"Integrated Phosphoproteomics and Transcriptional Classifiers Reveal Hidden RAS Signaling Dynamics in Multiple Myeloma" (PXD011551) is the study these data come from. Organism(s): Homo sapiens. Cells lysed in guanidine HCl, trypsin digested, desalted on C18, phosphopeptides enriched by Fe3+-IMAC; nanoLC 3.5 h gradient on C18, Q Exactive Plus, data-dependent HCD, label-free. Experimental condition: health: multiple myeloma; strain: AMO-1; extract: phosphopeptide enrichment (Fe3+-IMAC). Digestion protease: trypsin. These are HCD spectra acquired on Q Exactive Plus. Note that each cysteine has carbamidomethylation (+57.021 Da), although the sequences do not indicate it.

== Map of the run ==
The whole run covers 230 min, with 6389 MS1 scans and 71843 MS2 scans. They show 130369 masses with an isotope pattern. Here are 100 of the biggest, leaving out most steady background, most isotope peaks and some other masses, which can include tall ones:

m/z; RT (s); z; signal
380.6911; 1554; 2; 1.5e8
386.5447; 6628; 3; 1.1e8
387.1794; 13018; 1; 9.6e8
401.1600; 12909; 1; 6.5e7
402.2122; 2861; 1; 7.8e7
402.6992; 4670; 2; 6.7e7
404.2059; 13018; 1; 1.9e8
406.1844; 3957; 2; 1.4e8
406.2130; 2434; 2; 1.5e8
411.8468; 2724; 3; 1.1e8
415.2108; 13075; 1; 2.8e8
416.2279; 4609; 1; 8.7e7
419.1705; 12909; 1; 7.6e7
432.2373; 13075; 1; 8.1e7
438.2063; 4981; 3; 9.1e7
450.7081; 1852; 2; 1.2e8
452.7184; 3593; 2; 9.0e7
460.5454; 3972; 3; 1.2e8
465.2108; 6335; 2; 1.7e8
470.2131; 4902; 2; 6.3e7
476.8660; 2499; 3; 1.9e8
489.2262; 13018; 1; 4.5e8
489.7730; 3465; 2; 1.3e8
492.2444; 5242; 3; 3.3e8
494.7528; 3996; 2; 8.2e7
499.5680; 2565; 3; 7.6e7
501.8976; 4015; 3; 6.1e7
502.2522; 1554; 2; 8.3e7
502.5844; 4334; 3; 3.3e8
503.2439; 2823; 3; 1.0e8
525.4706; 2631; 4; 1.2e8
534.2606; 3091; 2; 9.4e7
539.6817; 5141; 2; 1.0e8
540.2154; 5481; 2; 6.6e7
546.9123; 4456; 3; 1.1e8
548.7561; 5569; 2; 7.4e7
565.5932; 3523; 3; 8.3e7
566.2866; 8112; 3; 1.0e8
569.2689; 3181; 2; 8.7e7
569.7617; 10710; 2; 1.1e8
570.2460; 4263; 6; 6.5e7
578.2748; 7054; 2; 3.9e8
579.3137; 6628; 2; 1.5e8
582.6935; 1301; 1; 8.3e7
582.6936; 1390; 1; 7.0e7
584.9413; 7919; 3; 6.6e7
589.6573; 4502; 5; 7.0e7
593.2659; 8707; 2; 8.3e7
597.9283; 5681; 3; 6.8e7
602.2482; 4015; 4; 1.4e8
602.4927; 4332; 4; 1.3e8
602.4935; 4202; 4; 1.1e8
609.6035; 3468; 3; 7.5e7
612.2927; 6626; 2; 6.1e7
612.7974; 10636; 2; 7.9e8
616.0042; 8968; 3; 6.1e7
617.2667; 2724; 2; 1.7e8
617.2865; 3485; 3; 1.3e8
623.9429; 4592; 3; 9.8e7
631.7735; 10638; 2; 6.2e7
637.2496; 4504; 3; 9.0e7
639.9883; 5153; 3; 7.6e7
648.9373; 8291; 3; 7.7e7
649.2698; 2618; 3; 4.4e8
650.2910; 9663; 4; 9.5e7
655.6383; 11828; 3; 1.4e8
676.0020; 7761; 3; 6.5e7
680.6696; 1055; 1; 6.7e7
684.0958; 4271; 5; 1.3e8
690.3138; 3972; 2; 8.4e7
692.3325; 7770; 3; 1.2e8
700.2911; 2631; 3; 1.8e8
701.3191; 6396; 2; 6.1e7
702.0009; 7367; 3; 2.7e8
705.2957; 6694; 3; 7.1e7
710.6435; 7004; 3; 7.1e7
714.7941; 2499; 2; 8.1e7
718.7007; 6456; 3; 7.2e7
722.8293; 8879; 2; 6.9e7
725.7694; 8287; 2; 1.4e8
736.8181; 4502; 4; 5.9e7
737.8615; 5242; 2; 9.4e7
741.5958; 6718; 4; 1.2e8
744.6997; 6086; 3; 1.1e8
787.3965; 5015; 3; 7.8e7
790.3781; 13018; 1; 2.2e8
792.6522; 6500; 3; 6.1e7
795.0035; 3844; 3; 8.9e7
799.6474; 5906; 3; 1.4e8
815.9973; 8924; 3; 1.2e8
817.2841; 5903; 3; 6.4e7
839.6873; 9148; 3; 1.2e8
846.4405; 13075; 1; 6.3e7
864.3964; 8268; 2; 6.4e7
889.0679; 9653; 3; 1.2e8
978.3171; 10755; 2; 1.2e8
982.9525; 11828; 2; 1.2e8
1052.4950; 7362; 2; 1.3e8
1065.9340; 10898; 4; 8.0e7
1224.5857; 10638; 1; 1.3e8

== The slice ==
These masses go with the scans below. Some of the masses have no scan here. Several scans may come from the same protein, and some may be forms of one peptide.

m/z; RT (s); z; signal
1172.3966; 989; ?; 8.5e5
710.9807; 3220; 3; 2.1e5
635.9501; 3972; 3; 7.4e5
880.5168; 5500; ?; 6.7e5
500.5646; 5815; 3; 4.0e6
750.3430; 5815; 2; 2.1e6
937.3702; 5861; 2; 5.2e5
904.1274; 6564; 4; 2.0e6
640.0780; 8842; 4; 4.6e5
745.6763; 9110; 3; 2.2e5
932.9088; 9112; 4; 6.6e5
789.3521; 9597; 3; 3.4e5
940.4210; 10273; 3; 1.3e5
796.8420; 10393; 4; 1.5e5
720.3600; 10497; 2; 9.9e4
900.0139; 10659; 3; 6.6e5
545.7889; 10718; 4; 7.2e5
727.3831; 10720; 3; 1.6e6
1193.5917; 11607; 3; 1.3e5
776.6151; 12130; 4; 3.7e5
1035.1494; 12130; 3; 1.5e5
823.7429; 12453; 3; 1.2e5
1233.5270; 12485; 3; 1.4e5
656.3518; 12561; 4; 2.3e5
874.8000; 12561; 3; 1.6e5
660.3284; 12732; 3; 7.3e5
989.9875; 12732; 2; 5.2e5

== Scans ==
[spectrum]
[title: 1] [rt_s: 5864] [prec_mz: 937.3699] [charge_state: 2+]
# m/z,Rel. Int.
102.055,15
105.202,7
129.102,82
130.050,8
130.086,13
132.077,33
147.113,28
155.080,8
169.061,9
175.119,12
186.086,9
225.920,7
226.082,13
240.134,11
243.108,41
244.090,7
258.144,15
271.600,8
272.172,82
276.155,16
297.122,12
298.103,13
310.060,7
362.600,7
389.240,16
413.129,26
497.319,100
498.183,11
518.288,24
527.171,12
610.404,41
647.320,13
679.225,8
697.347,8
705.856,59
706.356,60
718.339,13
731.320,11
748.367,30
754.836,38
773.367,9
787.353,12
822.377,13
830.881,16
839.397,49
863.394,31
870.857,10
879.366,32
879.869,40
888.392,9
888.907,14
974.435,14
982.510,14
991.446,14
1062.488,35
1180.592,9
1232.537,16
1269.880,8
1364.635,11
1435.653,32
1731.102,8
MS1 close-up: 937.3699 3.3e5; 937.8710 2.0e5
Leading candidate: QGEDNS(ph)TAQDTEELEK
Confidence: more likely than not
Alternative assignments: QGEDNST(ph)AQDTEELEK (less likely)
The doubt is over which residue is modified.
Protein: Protein LYRIC (MTDH, Q86UE4)
Fragment assignments, taking the likeliest candidate:
- y1, 147.11
- y2, 276.16
- y3, 389.24
- y4, 518.29
- y5, 647.32
- y6, 748.37
- y7, 863.39
- y8, 991.45
- y9, 1062.49
- b2, 186.09
- y1-H2O, 129.10
- y1-NH3, 130.09
- y2-H2O, 258.14
- y8-NH3, 974.44
- y11-H3PO4, 1232.54
- y13-H3PO4^2+, 731.32
- b2-NH3, 169.06
- b3-H2O, 297.12
- b3-NH3, 298.10
- b4-NH3, 413.13
- b5-NH3, 527.17
- imm(E), 102.06

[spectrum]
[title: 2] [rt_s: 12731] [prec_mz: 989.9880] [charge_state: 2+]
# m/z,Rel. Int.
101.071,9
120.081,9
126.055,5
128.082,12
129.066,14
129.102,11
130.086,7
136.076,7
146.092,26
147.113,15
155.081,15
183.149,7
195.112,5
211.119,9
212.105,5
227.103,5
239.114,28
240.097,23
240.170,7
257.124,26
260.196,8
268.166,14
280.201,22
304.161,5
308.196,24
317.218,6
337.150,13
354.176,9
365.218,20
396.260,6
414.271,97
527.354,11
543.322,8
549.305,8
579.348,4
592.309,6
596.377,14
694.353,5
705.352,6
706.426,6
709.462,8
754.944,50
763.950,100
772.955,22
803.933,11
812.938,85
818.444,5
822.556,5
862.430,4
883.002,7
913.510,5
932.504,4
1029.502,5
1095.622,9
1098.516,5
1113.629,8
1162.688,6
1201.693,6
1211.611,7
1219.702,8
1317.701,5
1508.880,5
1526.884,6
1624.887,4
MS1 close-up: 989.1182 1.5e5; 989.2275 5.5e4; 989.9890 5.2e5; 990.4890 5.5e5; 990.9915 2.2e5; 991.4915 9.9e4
Leading candidate: QQPPLGPS(ph)SSLLS(ph)LPGLK
Confidence: about even
Alternative assignments: QQPPLGPSS(ph)SLLS(ph)LPGLK (less likely); QQPPLGPSSS(ph)LLS(ph)LPGLK (less likely)
The doubt is over which residue is modified.
Protein: TBC1 domain family member 10B (TBC1D10B, Q4KMP7)
Fragment assignments, taking the likeliest candidate:
- y1, 147.11
- y2, 260.20
- y3, 317.22
- y4, 414.27
- y5, 527.35
- y6, 694.35
- b2, 257.12
- b3, 354.18
- y1-H2O, 129.10
- y1-NH3, 130.09
- y4-H2O, 396.26
- y6-H3PO4, 596.38
- y7-H3PO4, 709.46
- y16-H3PO4^2+, 812.94
- b2-H2O, 239.11
- b2-NH3, 240.10
- b3-NH3, 337.15
- a1, 101.07
- internal GP, 155.08
- internal PP, 195.11
- internal PLG, 268.17
- internal PPL, 308.20
- internal PPLG, 365.22

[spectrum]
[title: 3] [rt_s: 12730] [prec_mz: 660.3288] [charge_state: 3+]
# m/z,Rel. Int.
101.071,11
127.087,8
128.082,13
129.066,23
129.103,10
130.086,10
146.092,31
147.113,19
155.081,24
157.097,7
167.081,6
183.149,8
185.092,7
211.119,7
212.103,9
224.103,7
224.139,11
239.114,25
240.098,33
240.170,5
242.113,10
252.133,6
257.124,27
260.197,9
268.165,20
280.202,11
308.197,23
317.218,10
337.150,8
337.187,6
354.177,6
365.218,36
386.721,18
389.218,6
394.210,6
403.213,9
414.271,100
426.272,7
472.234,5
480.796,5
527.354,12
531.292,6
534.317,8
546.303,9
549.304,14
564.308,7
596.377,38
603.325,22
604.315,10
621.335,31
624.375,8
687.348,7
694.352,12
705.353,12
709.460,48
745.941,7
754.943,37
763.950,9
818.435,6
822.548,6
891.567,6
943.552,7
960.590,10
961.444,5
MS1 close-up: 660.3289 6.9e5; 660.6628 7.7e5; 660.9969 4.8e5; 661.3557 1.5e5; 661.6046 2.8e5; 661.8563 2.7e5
Leading candidate: QQPPLGPSS(ph)SLLS(ph)LPGLK
Confidence: about even
Alternative assignments: QQPPLGPSSS(ph)LLS(ph)LPGLK (less likely); QQPPLGPS(ph)SSLLS(ph)LPGLK (less likely)
The doubt is over which residue is modified.
Protein: TBC1 domain family member 10B (TBC1D10B, Q4KMP7)
Fragment assignments, taking the likeliest candidate:
- y1, 147.11
- y2, 260.20
- y3, 317.22
- y4, 414.27
- y5, 527.35
- y6, 694.35
- b2, 257.12
- b3, 354.18
- b5, 564.31
- b6, 621.34
- y1-H2O, 129.10
- y1-NH3, 130.09
- y6-H3PO4, 596.38
- y7-H3PO4, 709.46
- y8-H3PO4, 822.55
- b2-H2O, 239.11
- b2-NH3, 240.10
- b3-NH3, 337.15
- b5-H2O, 546.30
- b6-H2O, 603.33
- a1, 101.07
- internal GP-CO, 127.09
- internal GP, 155.08
- internal PS-CO, 157.10
- internal PS-H2O, 167.08
- internal PS, 185.09
- internal GPS-H2O, 224.10
- internal GPS, 242.11
- internal PLG, 268.17
- internal PPL, 308.20
- internal PPLG, 365.22
- internal PPLGPS, 549.30

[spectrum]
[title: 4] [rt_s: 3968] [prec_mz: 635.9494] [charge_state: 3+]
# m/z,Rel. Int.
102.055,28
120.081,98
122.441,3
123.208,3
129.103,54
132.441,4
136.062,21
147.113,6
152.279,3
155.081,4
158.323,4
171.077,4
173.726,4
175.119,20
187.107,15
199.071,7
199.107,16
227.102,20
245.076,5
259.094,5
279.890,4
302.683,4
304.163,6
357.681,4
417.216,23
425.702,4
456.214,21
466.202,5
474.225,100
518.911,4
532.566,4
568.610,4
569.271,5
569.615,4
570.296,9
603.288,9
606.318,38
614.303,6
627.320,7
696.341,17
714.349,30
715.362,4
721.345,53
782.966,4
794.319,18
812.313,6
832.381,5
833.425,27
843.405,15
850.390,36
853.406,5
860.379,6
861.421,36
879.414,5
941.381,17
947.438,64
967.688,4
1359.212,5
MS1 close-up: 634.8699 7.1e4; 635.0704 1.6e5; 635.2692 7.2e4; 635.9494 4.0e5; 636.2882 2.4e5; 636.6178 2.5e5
Leading candidate: ASSRVS(ph)GSFPEDSSKER
Confidence: about even
Alternative assignments: ASS(ph)RVSGSFPEDSSKER (less likely); AS(ph)SRVSGSFPEDSSKER (less likely)
The doubt is over which residue is modified.
Protein: Syntaxin-7 (STX7, O15400)
Fragment assignments, taking the likeliest candidate:
- y1, 175.12
- y2, 304.16
- y5, 606.32
- y6, 721.35
- y7, 850.39
- y7^2+, 425.70
- y8, 947.44
- y8^2+, 474.23
- y7-H2O, 832.38
- b6-H3PO4, 570.30
- b7-H3PO4, 627.32
- b8-H3PO4, 714.35
- b8-H2O, 794.32
- b8-H3PO4^2+, 357.68
- b9-H3PO4, 861.42
- b9-H2O, 941.38
- p-H3PO4^3+, 603.29
- internal PE-CO, 199.11
- internal PE, 227.10
- internal ED, 245.08
- imm(E), 102.06
- imm(F), 120.08

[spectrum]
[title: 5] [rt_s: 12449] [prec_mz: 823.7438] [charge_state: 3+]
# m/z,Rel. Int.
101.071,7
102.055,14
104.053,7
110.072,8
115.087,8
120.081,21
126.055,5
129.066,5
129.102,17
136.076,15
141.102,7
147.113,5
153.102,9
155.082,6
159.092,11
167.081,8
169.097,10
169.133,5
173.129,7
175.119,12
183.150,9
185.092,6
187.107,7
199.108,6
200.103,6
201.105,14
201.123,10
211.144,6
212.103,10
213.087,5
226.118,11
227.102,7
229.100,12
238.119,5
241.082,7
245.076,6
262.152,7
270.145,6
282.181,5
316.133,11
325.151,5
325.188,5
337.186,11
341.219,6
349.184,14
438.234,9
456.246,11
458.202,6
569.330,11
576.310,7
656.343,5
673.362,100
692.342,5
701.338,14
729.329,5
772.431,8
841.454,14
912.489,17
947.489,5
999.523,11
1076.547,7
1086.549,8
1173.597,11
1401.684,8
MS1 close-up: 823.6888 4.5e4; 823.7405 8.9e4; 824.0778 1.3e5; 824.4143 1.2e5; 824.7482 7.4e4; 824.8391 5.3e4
Leading candidate: LSVSSLLAAGAPMSSSAS(ph)VPNLSSR
Confidence: almost certain
Protein: E3 ubiquitin-protein ligase HECTD1 (HECTD1, Q9ULT8)
Fragment assignments:
- y1, 175.12
- y2, 262.15
- y3, 349.18
- y5, 576.31
- y6, 673.36
- y6^2+, 337.19
- y7, 772.43
- b2, 201.12
- y6-NH3, 656.34
- y8-H3PO4, 841.45
- y9-H3PO4, 912.49
- y10-H3PO4, 999.52
- y11-H3PO4, 1086.55
- y12-H3PO4, 1173.60
- y14-H3PO4, 1401.68
- y14-H3PO4^2+, 701.34
- b3-H2O, 282.18
- b5-H2O, 456.25
- b6-H2O, 569.33
- a2, 173.13
- internal AG-CO, 101.07
- internal AG, 129.07
- internal AP-CO, 141.10
- internal AP, 169.10
- internal SV, 187.11
- internal AAG, 200.10
- internal PM-CO, 201.11
- internal PN, 212.10
- internal GAP, 226.12
- internal PM, 229.10
- internal PMS, 316.13
- internal PNL, 325.19
- imm(M), 104.05

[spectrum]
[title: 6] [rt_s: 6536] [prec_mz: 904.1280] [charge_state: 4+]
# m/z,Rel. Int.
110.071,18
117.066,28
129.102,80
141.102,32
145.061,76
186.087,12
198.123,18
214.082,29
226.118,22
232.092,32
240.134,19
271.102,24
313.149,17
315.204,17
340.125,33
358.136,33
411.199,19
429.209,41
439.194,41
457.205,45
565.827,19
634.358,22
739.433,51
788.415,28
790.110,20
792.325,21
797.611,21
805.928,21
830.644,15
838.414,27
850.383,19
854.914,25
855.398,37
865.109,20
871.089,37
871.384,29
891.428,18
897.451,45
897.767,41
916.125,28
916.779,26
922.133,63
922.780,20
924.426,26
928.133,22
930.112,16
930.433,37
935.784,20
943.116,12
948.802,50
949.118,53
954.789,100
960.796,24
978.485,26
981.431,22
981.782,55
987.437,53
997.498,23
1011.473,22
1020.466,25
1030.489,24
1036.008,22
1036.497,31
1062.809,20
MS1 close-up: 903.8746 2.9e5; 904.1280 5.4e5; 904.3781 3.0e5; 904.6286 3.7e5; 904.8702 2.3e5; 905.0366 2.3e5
Leading candidate: none found

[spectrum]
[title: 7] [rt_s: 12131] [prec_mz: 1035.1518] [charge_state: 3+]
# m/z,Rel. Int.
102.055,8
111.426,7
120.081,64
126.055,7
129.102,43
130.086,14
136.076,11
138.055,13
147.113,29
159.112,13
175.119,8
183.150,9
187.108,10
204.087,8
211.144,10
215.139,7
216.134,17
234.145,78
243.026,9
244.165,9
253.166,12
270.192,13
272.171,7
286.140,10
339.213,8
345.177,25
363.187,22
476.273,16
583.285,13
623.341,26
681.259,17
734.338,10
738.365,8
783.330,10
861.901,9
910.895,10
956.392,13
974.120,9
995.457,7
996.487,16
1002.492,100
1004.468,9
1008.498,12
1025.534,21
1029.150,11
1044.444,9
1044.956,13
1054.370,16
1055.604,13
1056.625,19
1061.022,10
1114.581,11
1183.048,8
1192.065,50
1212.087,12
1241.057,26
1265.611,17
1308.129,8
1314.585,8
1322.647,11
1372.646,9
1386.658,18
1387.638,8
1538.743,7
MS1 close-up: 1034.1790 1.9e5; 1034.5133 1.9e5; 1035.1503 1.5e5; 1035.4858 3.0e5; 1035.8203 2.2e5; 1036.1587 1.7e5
Leading candidate: IRS(ph)EDEEDLGNARPSAPSTLFDFLESK
Confidence: almost certain
Protein: Tudor domain-containing protein 3 (TDRD3, Q9H7E2)
Fragment assignments:
- y1, 147.11
- y2, 234.15
- y3, 363.19
- y4, 476.27
- y5, 623.34
- y6, 738.37
- y19^2+, 1025.53
- y22^2+, 1212.09
- b2, 270.19
- b5, 681.26
- b8, 1054.37
- b13^2+, 783.33
- b16^2+, 910.90
- b22^2+, 1241.06
- b23^2+, 1314.59
- y1-H2O, 129.10
- y1-NH3, 130.09
- y2-H2O, 216.13
- y3-H2O, 345.18
- b2-NH3, 253.17
- b3-H3PO4, 339.21
- b5-H3PO4, 583.29
- b8-H3PO4, 956.39
- b13-H3PO4^2+, 734.34
- b16-H3PO4^2+, 861.90
- b19-H3PO4^2+, 1004.47
- b19-H2O^2+, 1044.44
- b19-NH3^2+, 1044.96
- b20-H3PO4^2+, 1061.02
- b22-H3PO4^2+, 1192.07
- b23-H3PO4^2+, 1265.61
- b25-H3PO4^2+, 1386.66
- p-H3PO4^3+, 1002.49
- p-H2O^3+, 1029.15
- internal TL, 215.14
- internal DLG, 286.14
- imm(E), 102.06
- imm(F), 120.08

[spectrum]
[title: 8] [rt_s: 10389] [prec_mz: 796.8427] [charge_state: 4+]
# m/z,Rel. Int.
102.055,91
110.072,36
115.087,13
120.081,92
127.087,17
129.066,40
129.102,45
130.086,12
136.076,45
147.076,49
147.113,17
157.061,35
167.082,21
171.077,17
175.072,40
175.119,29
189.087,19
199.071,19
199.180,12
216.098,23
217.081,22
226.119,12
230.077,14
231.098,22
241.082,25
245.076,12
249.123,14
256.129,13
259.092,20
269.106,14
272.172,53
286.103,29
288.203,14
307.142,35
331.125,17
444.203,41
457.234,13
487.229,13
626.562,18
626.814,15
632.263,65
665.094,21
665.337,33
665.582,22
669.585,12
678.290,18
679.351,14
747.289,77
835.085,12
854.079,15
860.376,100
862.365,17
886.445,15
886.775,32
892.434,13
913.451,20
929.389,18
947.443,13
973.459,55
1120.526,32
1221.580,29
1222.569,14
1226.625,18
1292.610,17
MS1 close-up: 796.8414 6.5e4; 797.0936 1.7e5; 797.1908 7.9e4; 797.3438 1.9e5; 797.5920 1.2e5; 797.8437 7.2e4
Leading candidate: SSEGSQQRS(ph)PSYTNDSTATFIIDGMHCK
Confidence: about even
Alternative assignments: SSEGSQQRSPS(ph)YTNDSTATFIIDGMHCK (less likely); SSEGS(ph)QQRSPSYTNDSTATFIIDGMHCK (less likely)
The doubt is over which residue is modified.
Protein: Copper-transporting ATPase 1 (ATP7A, Q04656), if the peptide is right
Fragment assignments, taking the likeliest candidate:
- y1, 147.11
- y2, 307.14
- y3, 444.20
- y5, 632.26
- y6, 747.29
- y8, 973.46
- y8^2+, 487.23
- y9, 1120.53
- y10, 1221.58
- y11, 1292.61
- b2, 175.07
- b8, 860.38
- y1-H2O, 129.10
- y1-NH3, 130.09
- b2-H2O, 157.06
- b3-H2O, 286.10
- a2, 147.08
- internal ST-H2O, 171.08
- internal ST, 189.09
- internal SE-H2O, 199.07
- internal SQ, 216.10
- internal SE, 217.08
- internal ND, 230.08
- internal TF, 249.12
- internal MH, 269.11
- internal TND, 331.13
- imm(E), 102.06
- imm(H), 110.07
- imm(F), 120.08
- imm(Y), 136.08

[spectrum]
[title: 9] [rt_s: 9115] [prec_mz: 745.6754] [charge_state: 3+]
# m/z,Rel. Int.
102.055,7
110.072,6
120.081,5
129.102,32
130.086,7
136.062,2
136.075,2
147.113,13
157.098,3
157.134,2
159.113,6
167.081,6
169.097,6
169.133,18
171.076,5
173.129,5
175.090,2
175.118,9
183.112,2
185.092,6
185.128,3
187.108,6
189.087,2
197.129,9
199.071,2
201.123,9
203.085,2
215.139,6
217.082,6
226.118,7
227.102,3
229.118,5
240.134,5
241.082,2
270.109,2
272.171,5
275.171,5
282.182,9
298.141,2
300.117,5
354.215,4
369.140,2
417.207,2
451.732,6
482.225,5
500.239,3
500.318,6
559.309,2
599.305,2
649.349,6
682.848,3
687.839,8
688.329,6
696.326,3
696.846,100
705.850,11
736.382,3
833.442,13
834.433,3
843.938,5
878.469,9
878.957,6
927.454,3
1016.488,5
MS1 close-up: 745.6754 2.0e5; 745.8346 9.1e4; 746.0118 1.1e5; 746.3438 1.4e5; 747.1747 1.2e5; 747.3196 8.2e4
Leading candidate: VSITSEVESTSNS(ph)PSSSSLQK with an M+1 precursor
Confidence: highly likely
Protein: Copper-transporting ATPase 1 (ATP7A, Q04656)
Fragment assignments:
- y1, 147.11
- y2, 275.17
- y6, 649.35
- y7, 736.38
- y8, 833.44
- b2, 187.11
- y1-H2O, 129.10
- y1-NH3, 130.09
- y9-H3PO4^2+, 451.73
- b2-H2O, 169.10
- b3-H2O, 282.18
- b6-H2O, 599.31
- a2, 159.11
- imm(E), 102.06

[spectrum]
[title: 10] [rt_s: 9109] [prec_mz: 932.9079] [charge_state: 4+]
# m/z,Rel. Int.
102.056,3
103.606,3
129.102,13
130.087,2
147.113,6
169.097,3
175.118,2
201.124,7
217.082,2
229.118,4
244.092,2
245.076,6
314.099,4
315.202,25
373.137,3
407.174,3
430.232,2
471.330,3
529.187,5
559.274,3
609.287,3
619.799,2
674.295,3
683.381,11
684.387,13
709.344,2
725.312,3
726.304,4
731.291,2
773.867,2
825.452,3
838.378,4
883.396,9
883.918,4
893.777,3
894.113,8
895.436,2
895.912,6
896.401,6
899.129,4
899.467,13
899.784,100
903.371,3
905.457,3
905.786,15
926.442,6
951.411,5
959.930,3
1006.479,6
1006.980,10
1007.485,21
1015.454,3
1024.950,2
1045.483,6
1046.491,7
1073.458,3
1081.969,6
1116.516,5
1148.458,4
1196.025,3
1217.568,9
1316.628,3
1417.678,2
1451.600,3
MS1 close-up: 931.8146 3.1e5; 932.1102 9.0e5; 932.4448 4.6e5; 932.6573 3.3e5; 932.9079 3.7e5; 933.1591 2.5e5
Leading candidate: DSENT(ph)PVKGGTVADLDEQDEETVTAGGKEDEDPAK with an M+2 precursor
Confidence: more likely than not
Alternative assignments: DS(ph)ENTPVKGGTVADLDEQDEETVTAGGKEDEDPAK with an M+2 precursor (less likely)
The doubt is over which residue is modified.
Protein: SWI/SNF complex subunit SMARCC1 (SMARCC1, Q92922)
Fragment assignments, taking the likeliest candidate:
- y1, 147.11
- y3, 315.20
- y4, 430.23
- y5, 559.27
- y6, 674.30
- y10, 1045.48
- y11, 1116.52
- y12, 1217.57
- y12^2+, 609.29
- y13, 1316.63
- y14, 1417.68
- y14^2+, 709.34
- y15^2+, 773.87
- y16^2+, 838.38
- y17^2+, 895.91
- y18^2+, 959.93
- y20^2+, 1081.97
- y22^2+, 1196.03
- b14, 1451.60
- b14^2+, 726.30
- y1-H2O, 129.10
- y1-NH3, 130.09
- y2-NH3, 201.12
- y18-NH3^2+, 951.41
- y19-H2O^2+, 1015.45
- y20-NH3^2+, 1073.46
- b3-H2O, 314.10
- b5-H3PO4, 529.19
- b7-H3PO4, 725.31
- b11-H2O, 1148.46
- b13-H3PO4^2+, 619.80
- internal DEQ, 373.14
- imm(E), 102.06
- y10 isotope, 1046.49

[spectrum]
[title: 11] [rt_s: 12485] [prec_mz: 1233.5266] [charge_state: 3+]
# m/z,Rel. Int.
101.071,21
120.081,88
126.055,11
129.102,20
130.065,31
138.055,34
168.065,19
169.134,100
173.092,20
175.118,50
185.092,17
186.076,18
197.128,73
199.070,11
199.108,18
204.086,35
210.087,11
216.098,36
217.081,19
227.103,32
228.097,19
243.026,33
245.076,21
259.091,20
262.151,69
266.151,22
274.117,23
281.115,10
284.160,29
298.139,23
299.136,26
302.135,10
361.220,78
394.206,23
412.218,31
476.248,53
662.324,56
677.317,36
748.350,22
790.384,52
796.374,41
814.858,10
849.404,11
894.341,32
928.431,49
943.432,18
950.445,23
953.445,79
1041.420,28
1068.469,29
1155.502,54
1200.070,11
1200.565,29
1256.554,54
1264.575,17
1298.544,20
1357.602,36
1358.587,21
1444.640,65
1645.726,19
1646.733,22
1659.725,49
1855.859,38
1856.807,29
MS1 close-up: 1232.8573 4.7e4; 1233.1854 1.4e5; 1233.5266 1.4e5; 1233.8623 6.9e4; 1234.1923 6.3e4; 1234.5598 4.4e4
Leading candidate: SWS(ph)DRS(ph)IFSGIGSTAEPVSQSTTSDYQWDVSR with an M+2 precursor
Confidence: more likely than not
Protein: Protein LYRIC (MTDH, Q86UE4), if the peptide is right
Fragment assignments:
- y1, 175.12
- y2, 262.15
- y3, 361.22
- y4, 476.25
- y5, 662.32
- y6, 790.38
- y7, 953.45
- y8, 1068.47
- y9, 1155.50
- y10, 1256.55
- y11, 1357.60
- y12, 1444.64
- y14, 1659.73
- y16, 1855.86
- y16^2+, 928.43
- b2, 274.12
- b7-H3PO4, 894.34
- b8-H3PO4, 1041.42
- b11-H3PO4, 1298.54
- internal PV-CO, 169.13
- internal TA, 173.09
- internal PV, 197.13
- internal EP-CO, 199.11
- internal SQ, 216.10
- internal EP, 227.10
- internal PVS-H2O, 266.15
- internal PVS, 284.16
- internal AEP, 298.14
- internal TAE, 302.14
- internal PVSQ, 412.22
- imm(Q), 101.07
- imm(F), 120.08

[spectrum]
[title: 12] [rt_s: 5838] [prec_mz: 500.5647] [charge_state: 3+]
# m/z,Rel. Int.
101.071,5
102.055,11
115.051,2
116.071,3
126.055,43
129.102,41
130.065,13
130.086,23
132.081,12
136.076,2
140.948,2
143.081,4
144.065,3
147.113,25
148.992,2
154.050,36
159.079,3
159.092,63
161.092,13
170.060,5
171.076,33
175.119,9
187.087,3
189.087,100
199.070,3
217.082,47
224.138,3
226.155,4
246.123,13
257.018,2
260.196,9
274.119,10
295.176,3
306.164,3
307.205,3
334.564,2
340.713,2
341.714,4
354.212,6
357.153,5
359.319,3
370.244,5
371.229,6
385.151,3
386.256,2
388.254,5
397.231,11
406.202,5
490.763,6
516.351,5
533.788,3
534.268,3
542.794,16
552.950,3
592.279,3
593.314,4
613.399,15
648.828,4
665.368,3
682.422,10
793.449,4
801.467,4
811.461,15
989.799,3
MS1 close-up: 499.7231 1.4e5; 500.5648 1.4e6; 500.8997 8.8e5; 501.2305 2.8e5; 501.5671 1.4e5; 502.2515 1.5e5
Leading candidate: SETSWES(ph)PKQIK
Confidence: almost certain
Protein: Protein LYRIC (MTDH, Q86UE4)
Fragment assignments:
- y1, 147.11
- y2, 260.20
- y3, 388.25
- y4, 516.35
- y5, 613.40
- y5^2+, 307.21
- b2, 217.08
- y1-H2O, 129.10
- y1-NH3, 130.09
- y3-H2O, 370.24
- y3-NH3, 371.23
- y6-H3PO4, 682.42
- y6-H3PO4^2+, 341.71
- y7-H3PO4, 811.46
- y9-H3PO4^2+, 542.79
- y10-H3PO4^2+, 593.31
- b2-H2O, 199.07
- a2, 189.09
- internal PK, 226.16
- internal SW-CO, 246.12
- internal SW, 274.12
- internal PKQ, 354.21
- imm(Q), 101.07
- imm(E), 102.06
- imm(W), 159.09

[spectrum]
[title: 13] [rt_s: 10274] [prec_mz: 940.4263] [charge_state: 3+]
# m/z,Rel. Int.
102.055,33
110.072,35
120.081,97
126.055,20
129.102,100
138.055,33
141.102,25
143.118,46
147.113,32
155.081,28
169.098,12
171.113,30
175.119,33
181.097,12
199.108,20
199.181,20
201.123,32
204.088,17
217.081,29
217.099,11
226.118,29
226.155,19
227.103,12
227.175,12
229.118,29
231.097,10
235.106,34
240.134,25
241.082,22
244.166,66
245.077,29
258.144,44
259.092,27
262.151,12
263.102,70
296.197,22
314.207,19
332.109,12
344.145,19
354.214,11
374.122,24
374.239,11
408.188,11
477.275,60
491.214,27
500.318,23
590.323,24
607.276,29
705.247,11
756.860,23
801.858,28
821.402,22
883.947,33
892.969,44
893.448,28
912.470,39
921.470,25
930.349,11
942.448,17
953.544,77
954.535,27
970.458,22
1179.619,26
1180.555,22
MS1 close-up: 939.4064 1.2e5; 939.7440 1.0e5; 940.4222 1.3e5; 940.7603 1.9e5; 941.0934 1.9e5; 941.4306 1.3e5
Leading candidate: FDLDEEMGPPGSS(ph)PTPEPPQKEVQK
Confidence: about even
Alternative assignments: FDLDEEMGPPGSSPT(ph)PEPPQKEVQK (less likely); FDLDEEMGPPGS(ph)SPTPEPPQKEVQK (less likely)
The doubt is over which residue is modified.
Protein: Endonuclease 8-like 2 (NEIL2, Q969S2)
Fragment assignments, taking the likeliest candidate:
- y1, 147.11
- y3, 374.24
- y8, 953.54
- y8^2+, 477.28
- y10^2+, 590.32
- y18^2+, 970.46
- b2, 263.10
- b4, 491.21
- y1-H2O, 129.10
- y2-NH3, 258.14
- y17-H3PO4^2+, 892.97
- y18-H3PO4^2+, 921.47
- a2, 235.11
- internal DLD, 344.15
- internal PQK, 354.21
- internal DEE, 374.12
- imm(E), 102.06
- imm(F), 120.08

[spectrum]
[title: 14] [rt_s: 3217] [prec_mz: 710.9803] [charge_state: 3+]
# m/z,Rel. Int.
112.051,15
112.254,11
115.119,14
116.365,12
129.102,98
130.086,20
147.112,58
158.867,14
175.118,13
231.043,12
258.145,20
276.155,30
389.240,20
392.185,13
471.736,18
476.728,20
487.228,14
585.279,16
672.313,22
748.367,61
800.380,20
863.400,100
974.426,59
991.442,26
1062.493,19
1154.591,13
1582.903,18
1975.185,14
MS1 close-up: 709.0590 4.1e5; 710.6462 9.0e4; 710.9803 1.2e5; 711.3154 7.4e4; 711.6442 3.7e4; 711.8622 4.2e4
Leading candidate: KKQGEDNS(ph)TAQDTEELEK with an M+1 precursor
Confidence: highly likely
Alternative assignments: KKQGEDNST(ph)AQDTEELEK with an M+1 precursor (less likely)
The doubt is over which residue is modified.
Protein: Protein LYRIC (MTDH, Q86UE4)
Fragment assignments, taking the likeliest candidate:
- y1, 147.11
- y2, 276.16
- y3, 389.24
- y6, 748.37
- y7, 863.40
- y8, 991.44
- y9, 1062.49
- b2^2+, 129.10
- b7, 800.38
- y1-NH3, 130.09
- y2-H2O, 258.15
- y8-NH3, 974.43
- y8-H2O^2+, 487.23
- b7-NH3^2+, 392.19
- b11-H3PO4^2+, 585.28

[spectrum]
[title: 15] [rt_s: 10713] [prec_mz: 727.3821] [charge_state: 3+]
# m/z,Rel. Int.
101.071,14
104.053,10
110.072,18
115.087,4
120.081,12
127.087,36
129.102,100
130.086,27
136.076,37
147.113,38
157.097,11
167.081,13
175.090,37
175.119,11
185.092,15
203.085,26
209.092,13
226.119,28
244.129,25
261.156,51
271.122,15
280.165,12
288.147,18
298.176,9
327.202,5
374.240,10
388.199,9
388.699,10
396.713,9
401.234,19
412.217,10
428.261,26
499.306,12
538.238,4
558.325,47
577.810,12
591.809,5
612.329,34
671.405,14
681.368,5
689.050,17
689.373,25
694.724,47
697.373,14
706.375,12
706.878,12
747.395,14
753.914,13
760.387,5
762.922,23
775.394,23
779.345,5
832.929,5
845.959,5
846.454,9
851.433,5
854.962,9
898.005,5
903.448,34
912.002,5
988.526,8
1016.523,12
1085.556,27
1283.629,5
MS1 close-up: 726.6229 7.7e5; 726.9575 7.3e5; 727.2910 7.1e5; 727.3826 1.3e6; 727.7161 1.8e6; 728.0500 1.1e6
Leading candidate: MRIPNYQLS(ph)PTKLPSINK
Confidence: almost certain
Protein: Nibrin (NBN, O60934)
Fragment assignments:
- y1, 147.11
- y2, 261.16
- y3, 374.24
- y5, 558.33
- y6, 671.41
- y9^2+, 499.31
- b2, 288.15
- b3, 401.23
- b5, 612.33
- b6, 775.39
- b6^2+, 388.20
- b7, 903.45
- b8, 1016.52
- y1-H2O, 129.10
- y1-NH3, 130.09
- y2-NH3, 244.13
- y6-H2O^2+, 327.20
- y14-H2O^2+, 832.93
- y16-H3PO4^2+, 898.01
- b2-NH3, 271.12
- b9-H3PO4, 1085.56
- b10-H3PO4^2+, 591.81
- b12-H3PO4^2+, 706.38
- b13-H3PO4^2+, 762.92
- b14-H2O^2+, 851.43
- b15-H3PO4^2+, 854.96
- a6, 747.40
- p-H3PO4^3+, 694.72
- internal PS-CO, 157.10
- internal PS-H2O, 167.08
- internal PS, 185.09
- internal LPS-H2O, 280.17
- internal LPS, 298.18
- internal PSIN, 412.22
- imm(Q), 101.07
- imm(M), 104.05
- imm(Y), 136.08
- b12-H3PO4^2+ isotope, 706.88

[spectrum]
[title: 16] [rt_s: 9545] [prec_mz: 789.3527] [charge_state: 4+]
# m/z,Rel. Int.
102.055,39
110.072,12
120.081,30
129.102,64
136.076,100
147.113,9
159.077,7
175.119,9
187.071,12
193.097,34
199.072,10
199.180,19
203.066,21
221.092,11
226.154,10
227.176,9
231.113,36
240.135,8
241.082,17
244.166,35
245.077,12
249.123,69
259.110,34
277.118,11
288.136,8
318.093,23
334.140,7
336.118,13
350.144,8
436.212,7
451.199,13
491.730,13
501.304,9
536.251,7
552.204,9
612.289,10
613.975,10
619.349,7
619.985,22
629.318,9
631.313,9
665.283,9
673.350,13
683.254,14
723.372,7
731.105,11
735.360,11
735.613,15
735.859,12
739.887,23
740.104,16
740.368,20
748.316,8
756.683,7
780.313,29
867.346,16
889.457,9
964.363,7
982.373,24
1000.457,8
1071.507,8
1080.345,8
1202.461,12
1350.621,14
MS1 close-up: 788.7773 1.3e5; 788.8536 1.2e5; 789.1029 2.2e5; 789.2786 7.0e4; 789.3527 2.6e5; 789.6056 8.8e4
Leading candidate: QTRPFSATKDELAELS(ph)EAES(ph)EGDEKPK with an M+2 precursor
Confidence: highly likely
Protein: Chromodomain-helicase-DNA-binding protein 9 (CHD9, Q3L8U1)
Fragment assignments:
- y1, 147.11
- y2, 244.17
- y4, 501.30
- y6, 673.35
- b8, 889.46
- b11^2+, 631.31
- b13^2+, 723.37
- y1-H2O, 129.10
- y2-H2O, 226.15
- y8-H3PO4^2+, 436.21
- y9-H3PO4, 1000.46
- y10-H3PO4, 1071.51
- y10-H3PO4^2+, 536.25
- imm(E), 102.06
- imm(F), 120.08

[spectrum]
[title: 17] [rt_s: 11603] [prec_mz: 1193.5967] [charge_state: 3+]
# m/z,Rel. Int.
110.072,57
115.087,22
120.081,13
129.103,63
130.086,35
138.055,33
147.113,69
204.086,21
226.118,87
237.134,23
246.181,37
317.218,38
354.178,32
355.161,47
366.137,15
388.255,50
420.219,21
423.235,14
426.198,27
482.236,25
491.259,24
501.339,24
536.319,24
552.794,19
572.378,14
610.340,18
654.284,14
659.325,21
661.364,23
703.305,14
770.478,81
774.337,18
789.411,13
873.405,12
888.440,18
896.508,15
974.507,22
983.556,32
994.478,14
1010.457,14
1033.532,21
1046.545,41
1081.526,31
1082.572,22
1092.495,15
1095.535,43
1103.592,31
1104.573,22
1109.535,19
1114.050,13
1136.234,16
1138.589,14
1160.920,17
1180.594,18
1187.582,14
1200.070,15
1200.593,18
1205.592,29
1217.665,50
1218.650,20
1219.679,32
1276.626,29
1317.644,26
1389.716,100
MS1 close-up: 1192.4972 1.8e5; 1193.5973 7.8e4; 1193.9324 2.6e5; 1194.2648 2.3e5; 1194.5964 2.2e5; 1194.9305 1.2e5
Leading candidate: GDPQQQSITHIAIPQEAYNAVHVSGS(ph)PTALAAVK
Confidence: highly likely
Protein: Transcriptional regulator QRICH1 (QRICH1, Q2TAL8)
Fragment assignments:
- y1, 147.11
- y2, 246.18
- y3, 317.22
- y4, 388.26
- y5, 501.34
- y6, 572.38
- y8, 770.48
- y11, 1081.53
- y12, 1180.59
- y13, 1317.64
- y13^2+, 659.33
- y21^2+, 1095.54
- y23^2+, 1187.58
- b6, 654.28
- b10, 1092.50
- b11, 1205.59
- b12, 1276.63
- b13, 1389.72
- y1-H2O, 129.10
- y1-NH3, 130.09
- y10-H3PO4, 896.51
- y11-H3PO4, 983.56
- y13-H3PO4, 1219.68
- y13-H3PO4^2+, 610.34
- y21-H3PO4^2+, 1046.55
- y23-H3PO4^2+, 1138.59
- p-H3PO4^3+, 1160.92
- internal PQ, 226.12
- internal VH, 237.13
- internal PQQ, 354.18
- internal PQE, 355.16
- internal THIA, 423.24
- internal PQEA, 426.20
- internal PQQQ, 482.24
- internal PQEAYN, 703.31
- imm(H), 110.07

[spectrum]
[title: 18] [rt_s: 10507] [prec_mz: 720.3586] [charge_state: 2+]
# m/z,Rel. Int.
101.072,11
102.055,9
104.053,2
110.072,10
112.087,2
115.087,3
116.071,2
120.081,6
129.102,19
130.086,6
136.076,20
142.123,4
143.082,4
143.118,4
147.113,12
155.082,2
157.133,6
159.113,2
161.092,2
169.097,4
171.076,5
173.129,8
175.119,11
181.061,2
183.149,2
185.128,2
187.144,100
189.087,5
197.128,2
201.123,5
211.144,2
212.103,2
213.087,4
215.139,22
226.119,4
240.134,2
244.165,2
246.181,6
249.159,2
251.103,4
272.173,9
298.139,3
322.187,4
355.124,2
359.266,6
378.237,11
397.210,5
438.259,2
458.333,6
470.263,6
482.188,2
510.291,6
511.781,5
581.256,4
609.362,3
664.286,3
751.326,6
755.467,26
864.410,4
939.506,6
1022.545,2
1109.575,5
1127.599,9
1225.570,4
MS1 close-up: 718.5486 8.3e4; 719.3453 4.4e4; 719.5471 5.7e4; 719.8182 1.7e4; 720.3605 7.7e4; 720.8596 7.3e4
Leading candidate: TISTS(ph)DPAEVLVK
Confidence: highly likely
Protein: Protein LYRIC (MTDH, Q86UE4)
Fragment assignments:
- y1, 147.11
- y2, 246.18
- y3, 359.27
- y4, 458.33
- y7, 755.47
- y7^2+, 378.24
- y11, 1225.57
- b2, 215.14
- y1-H2O, 129.10
- y1-NH3, 130.09
- y9-H3PO4, 939.51
- y9-H3PO4^2+, 470.26
- y11-H3PO4, 1127.60
- b2-H2O, 197.13
- a2, 187.14
- internal ST-CO, 161.09
- internal PA, 169.10
- internal ST-H2O, 171.08
- internal IS-CO, 173.13
- internal ST, 189.09
- internal IS, 201.12
- internal DP, 213.09
- internal PAE, 298.14
- internal PAEV, 397.21
- internal PAEVL, 510.29
- internal PAEVLV, 609.36
- imm(E), 102.06

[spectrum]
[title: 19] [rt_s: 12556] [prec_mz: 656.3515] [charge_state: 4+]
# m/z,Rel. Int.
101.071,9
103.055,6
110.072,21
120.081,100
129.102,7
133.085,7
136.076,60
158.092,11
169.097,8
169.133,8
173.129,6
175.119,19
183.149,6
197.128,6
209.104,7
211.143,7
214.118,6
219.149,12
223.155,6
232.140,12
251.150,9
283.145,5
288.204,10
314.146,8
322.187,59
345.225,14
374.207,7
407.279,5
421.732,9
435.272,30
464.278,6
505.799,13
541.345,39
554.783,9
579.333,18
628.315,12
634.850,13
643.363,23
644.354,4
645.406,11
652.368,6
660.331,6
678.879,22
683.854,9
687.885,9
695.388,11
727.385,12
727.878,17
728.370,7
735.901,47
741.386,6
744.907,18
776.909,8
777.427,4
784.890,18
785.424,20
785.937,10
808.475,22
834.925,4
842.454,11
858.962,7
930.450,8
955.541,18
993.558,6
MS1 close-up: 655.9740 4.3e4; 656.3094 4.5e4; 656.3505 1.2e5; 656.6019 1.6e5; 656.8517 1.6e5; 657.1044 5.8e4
Leading candidate: IAHIPLYFVNAQFPRFS(ph)PVLGR
Confidence: almost certain
Protein: Aladin (AAAS, Q9NRG9)
Fragment assignments:
- y1, 175.12
- y2, 232.14
- y3, 345.23
- y5, 541.35
- y9^2+, 554.78
- y10^2+, 628.32
- y12^2+, 727.88
- y13^2+, 784.89
- b3, 322.19
- b4, 435.27
- b6, 645.41
- b7, 808.48
- b8, 955.54
- y1-NH3, 158.09
- y9-H3PO4^2+, 505.80
- y10-H3PO4^2+, 579.33
- y11-H3PO4^2+, 643.36
- y12-H3PO4^2+, 678.88
- y13-H3PO4^2+, 735.90
- y15-H3PO4^2+, 858.96
- a4, 407.28
- internal PV-CO, 169.13
- internal IP-CO, 183.15
- internal PV, 197.13
- internal AH, 209.10
- internal IP, 211.14
- internal VN, 214.12
- internal HI-CO, 223.16
- internal HI, 251.15
- internal NAQ, 314.15
- internal PLY, 374.21
- imm(Q), 101.07
- imm(H), 110.07
- imm(F), 120.08
- imm(Y), 136.08

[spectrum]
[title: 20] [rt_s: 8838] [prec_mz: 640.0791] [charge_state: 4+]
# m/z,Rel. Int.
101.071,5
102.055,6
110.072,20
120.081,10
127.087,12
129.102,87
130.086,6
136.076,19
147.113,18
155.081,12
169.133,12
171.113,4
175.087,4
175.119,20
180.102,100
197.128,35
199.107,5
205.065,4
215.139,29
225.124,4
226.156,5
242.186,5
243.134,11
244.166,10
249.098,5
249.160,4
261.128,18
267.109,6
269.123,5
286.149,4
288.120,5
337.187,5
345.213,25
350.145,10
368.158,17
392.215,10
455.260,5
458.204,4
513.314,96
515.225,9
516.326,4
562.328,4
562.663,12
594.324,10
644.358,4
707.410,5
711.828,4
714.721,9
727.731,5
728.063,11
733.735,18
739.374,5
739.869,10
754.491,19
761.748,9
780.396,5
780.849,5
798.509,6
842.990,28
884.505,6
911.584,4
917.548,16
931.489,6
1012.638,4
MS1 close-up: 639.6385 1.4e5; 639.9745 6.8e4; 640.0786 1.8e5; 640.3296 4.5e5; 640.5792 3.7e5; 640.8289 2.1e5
Leading candidate: IM(ox)GPNYT(ph)PGKKEDLYLKPIQR
Confidence: highly likely
Alternative assignments: IM(ox)GPNY(ph)TPGKKEDLYLKPIQR (less likely)
The doubt is over which residue is modified.
Protein: Elongation factor 2 (EEF2, P13639)
Fragment assignments, taking the likeliest candidate:
- y1, 175.12
- y4, 513.31
- y6, 754.49
- y7, 917.55
- y14^2+, 842.99
- y14^3+, 562.33
- b2, 261.13
- y2-NH3, 286.15
- y15-H3PO4^2+, 884.51
- b2-CH4SO, 197.13
- internal GPN, 269.12
- imm(Q), 101.07
- imm(E), 102.06
- imm(Y), 136.08

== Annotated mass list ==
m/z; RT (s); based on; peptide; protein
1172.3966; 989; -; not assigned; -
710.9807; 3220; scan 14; KKQGEDNS(ph)TAQDTEELEK with an M+1 precursor (site uncertain); MTDH
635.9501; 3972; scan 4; ASSRVS(ph)GSFPEDSSKER (site uncertain); STX7
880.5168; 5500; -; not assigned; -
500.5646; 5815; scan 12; SETSWES(ph)PKQIK; MTDH
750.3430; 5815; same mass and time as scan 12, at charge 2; SETSWES(ph)PKQIK; MTDH
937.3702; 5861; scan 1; QGEDNS(ph)TAQDTEELEK (site uncertain); MTDH
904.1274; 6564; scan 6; not assigned; -
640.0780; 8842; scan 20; IM(ox)GPNYT(ph)PGKKEDLYLKPIQR (site uncertain); EEF2
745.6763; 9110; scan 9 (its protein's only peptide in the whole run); VSITSEVESTSNS(ph)PSSSSLQK with an M+1 precursor; ATP7A (rests on one peptide)
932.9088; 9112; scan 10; DSENT(ph)PVKGGTVADLDEQDEETVTAGGKEDEDPAK with an M+2 precursor (site uncertain); SMARCC1
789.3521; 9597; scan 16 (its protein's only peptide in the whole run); QTRPFSATKDELAELS(ph)EAES(ph)EGDEKPK with an M+2 precursor; CHD9 (rests on one peptide)
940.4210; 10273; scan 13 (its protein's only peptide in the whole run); FDLDEEMGPPGSS(ph)PTPEPPQKEVQK (site uncertain); NEIL2 (rests on one peptide)
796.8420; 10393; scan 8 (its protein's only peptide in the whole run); SSEGSQQRS(ph)PSYTNDSTATFIIDGMHCK (uncertain); ATP7A, if the peptide is right (rests on one peptide)
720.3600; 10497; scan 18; TISTS(ph)DPAEVLVK; MTDH
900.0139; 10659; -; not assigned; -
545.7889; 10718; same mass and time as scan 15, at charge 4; MRIPNYQLS(ph)PTKLPSINK; NBN
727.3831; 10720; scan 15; MRIPNYQLS(ph)PTKLPSINK; NBN
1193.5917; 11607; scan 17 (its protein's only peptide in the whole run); GDPQQQSITHIAIPQEAYNAVHVSGS(ph)PTALAAVK; QRICH1 (rests on one peptide)
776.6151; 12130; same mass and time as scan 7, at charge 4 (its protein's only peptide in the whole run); IRS(ph)EDEEDLGNARPSAPSTLFDFLESK; TDRD3 (rests on one peptide)
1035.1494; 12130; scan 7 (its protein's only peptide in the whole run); IRS(ph)EDEEDLGNARPSAPSTLFDFLESK; TDRD3 (rests on one peptide)
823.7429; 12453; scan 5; LSVSSLLAAGAPMSSSAS(ph)VPNLSSR; HECTD1
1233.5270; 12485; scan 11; SWS(ph)DRS(ph)IFSGIGSTAEPVSQSTTSDYQWDVSR with an M+2 precursor (uncertain); MTDH, if the peptide is right
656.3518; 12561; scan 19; IAHIPLYFVNAQFPRFS(ph)PVLGR; AAAS
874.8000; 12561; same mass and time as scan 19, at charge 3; IAHIPLYFVNAQFPRFS(ph)PVLGR; AAAS
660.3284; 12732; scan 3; QQPPLGPSS(ph)SLLS(ph)LPGLK (site uncertain); TBC1D10B
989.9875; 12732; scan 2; QQPPLGPS(ph)SSLLS(ph)LPGLK (site uncertain); TBC1D10B

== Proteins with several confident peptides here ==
- Scans 1, 12, 14 and 18: 4 peptides of Protein LYRIC (MTDH, Q86UE4). These scans cover residues 450-467, 492-504 and 562-573 of its 582 residues. Scan 11 may belong here too.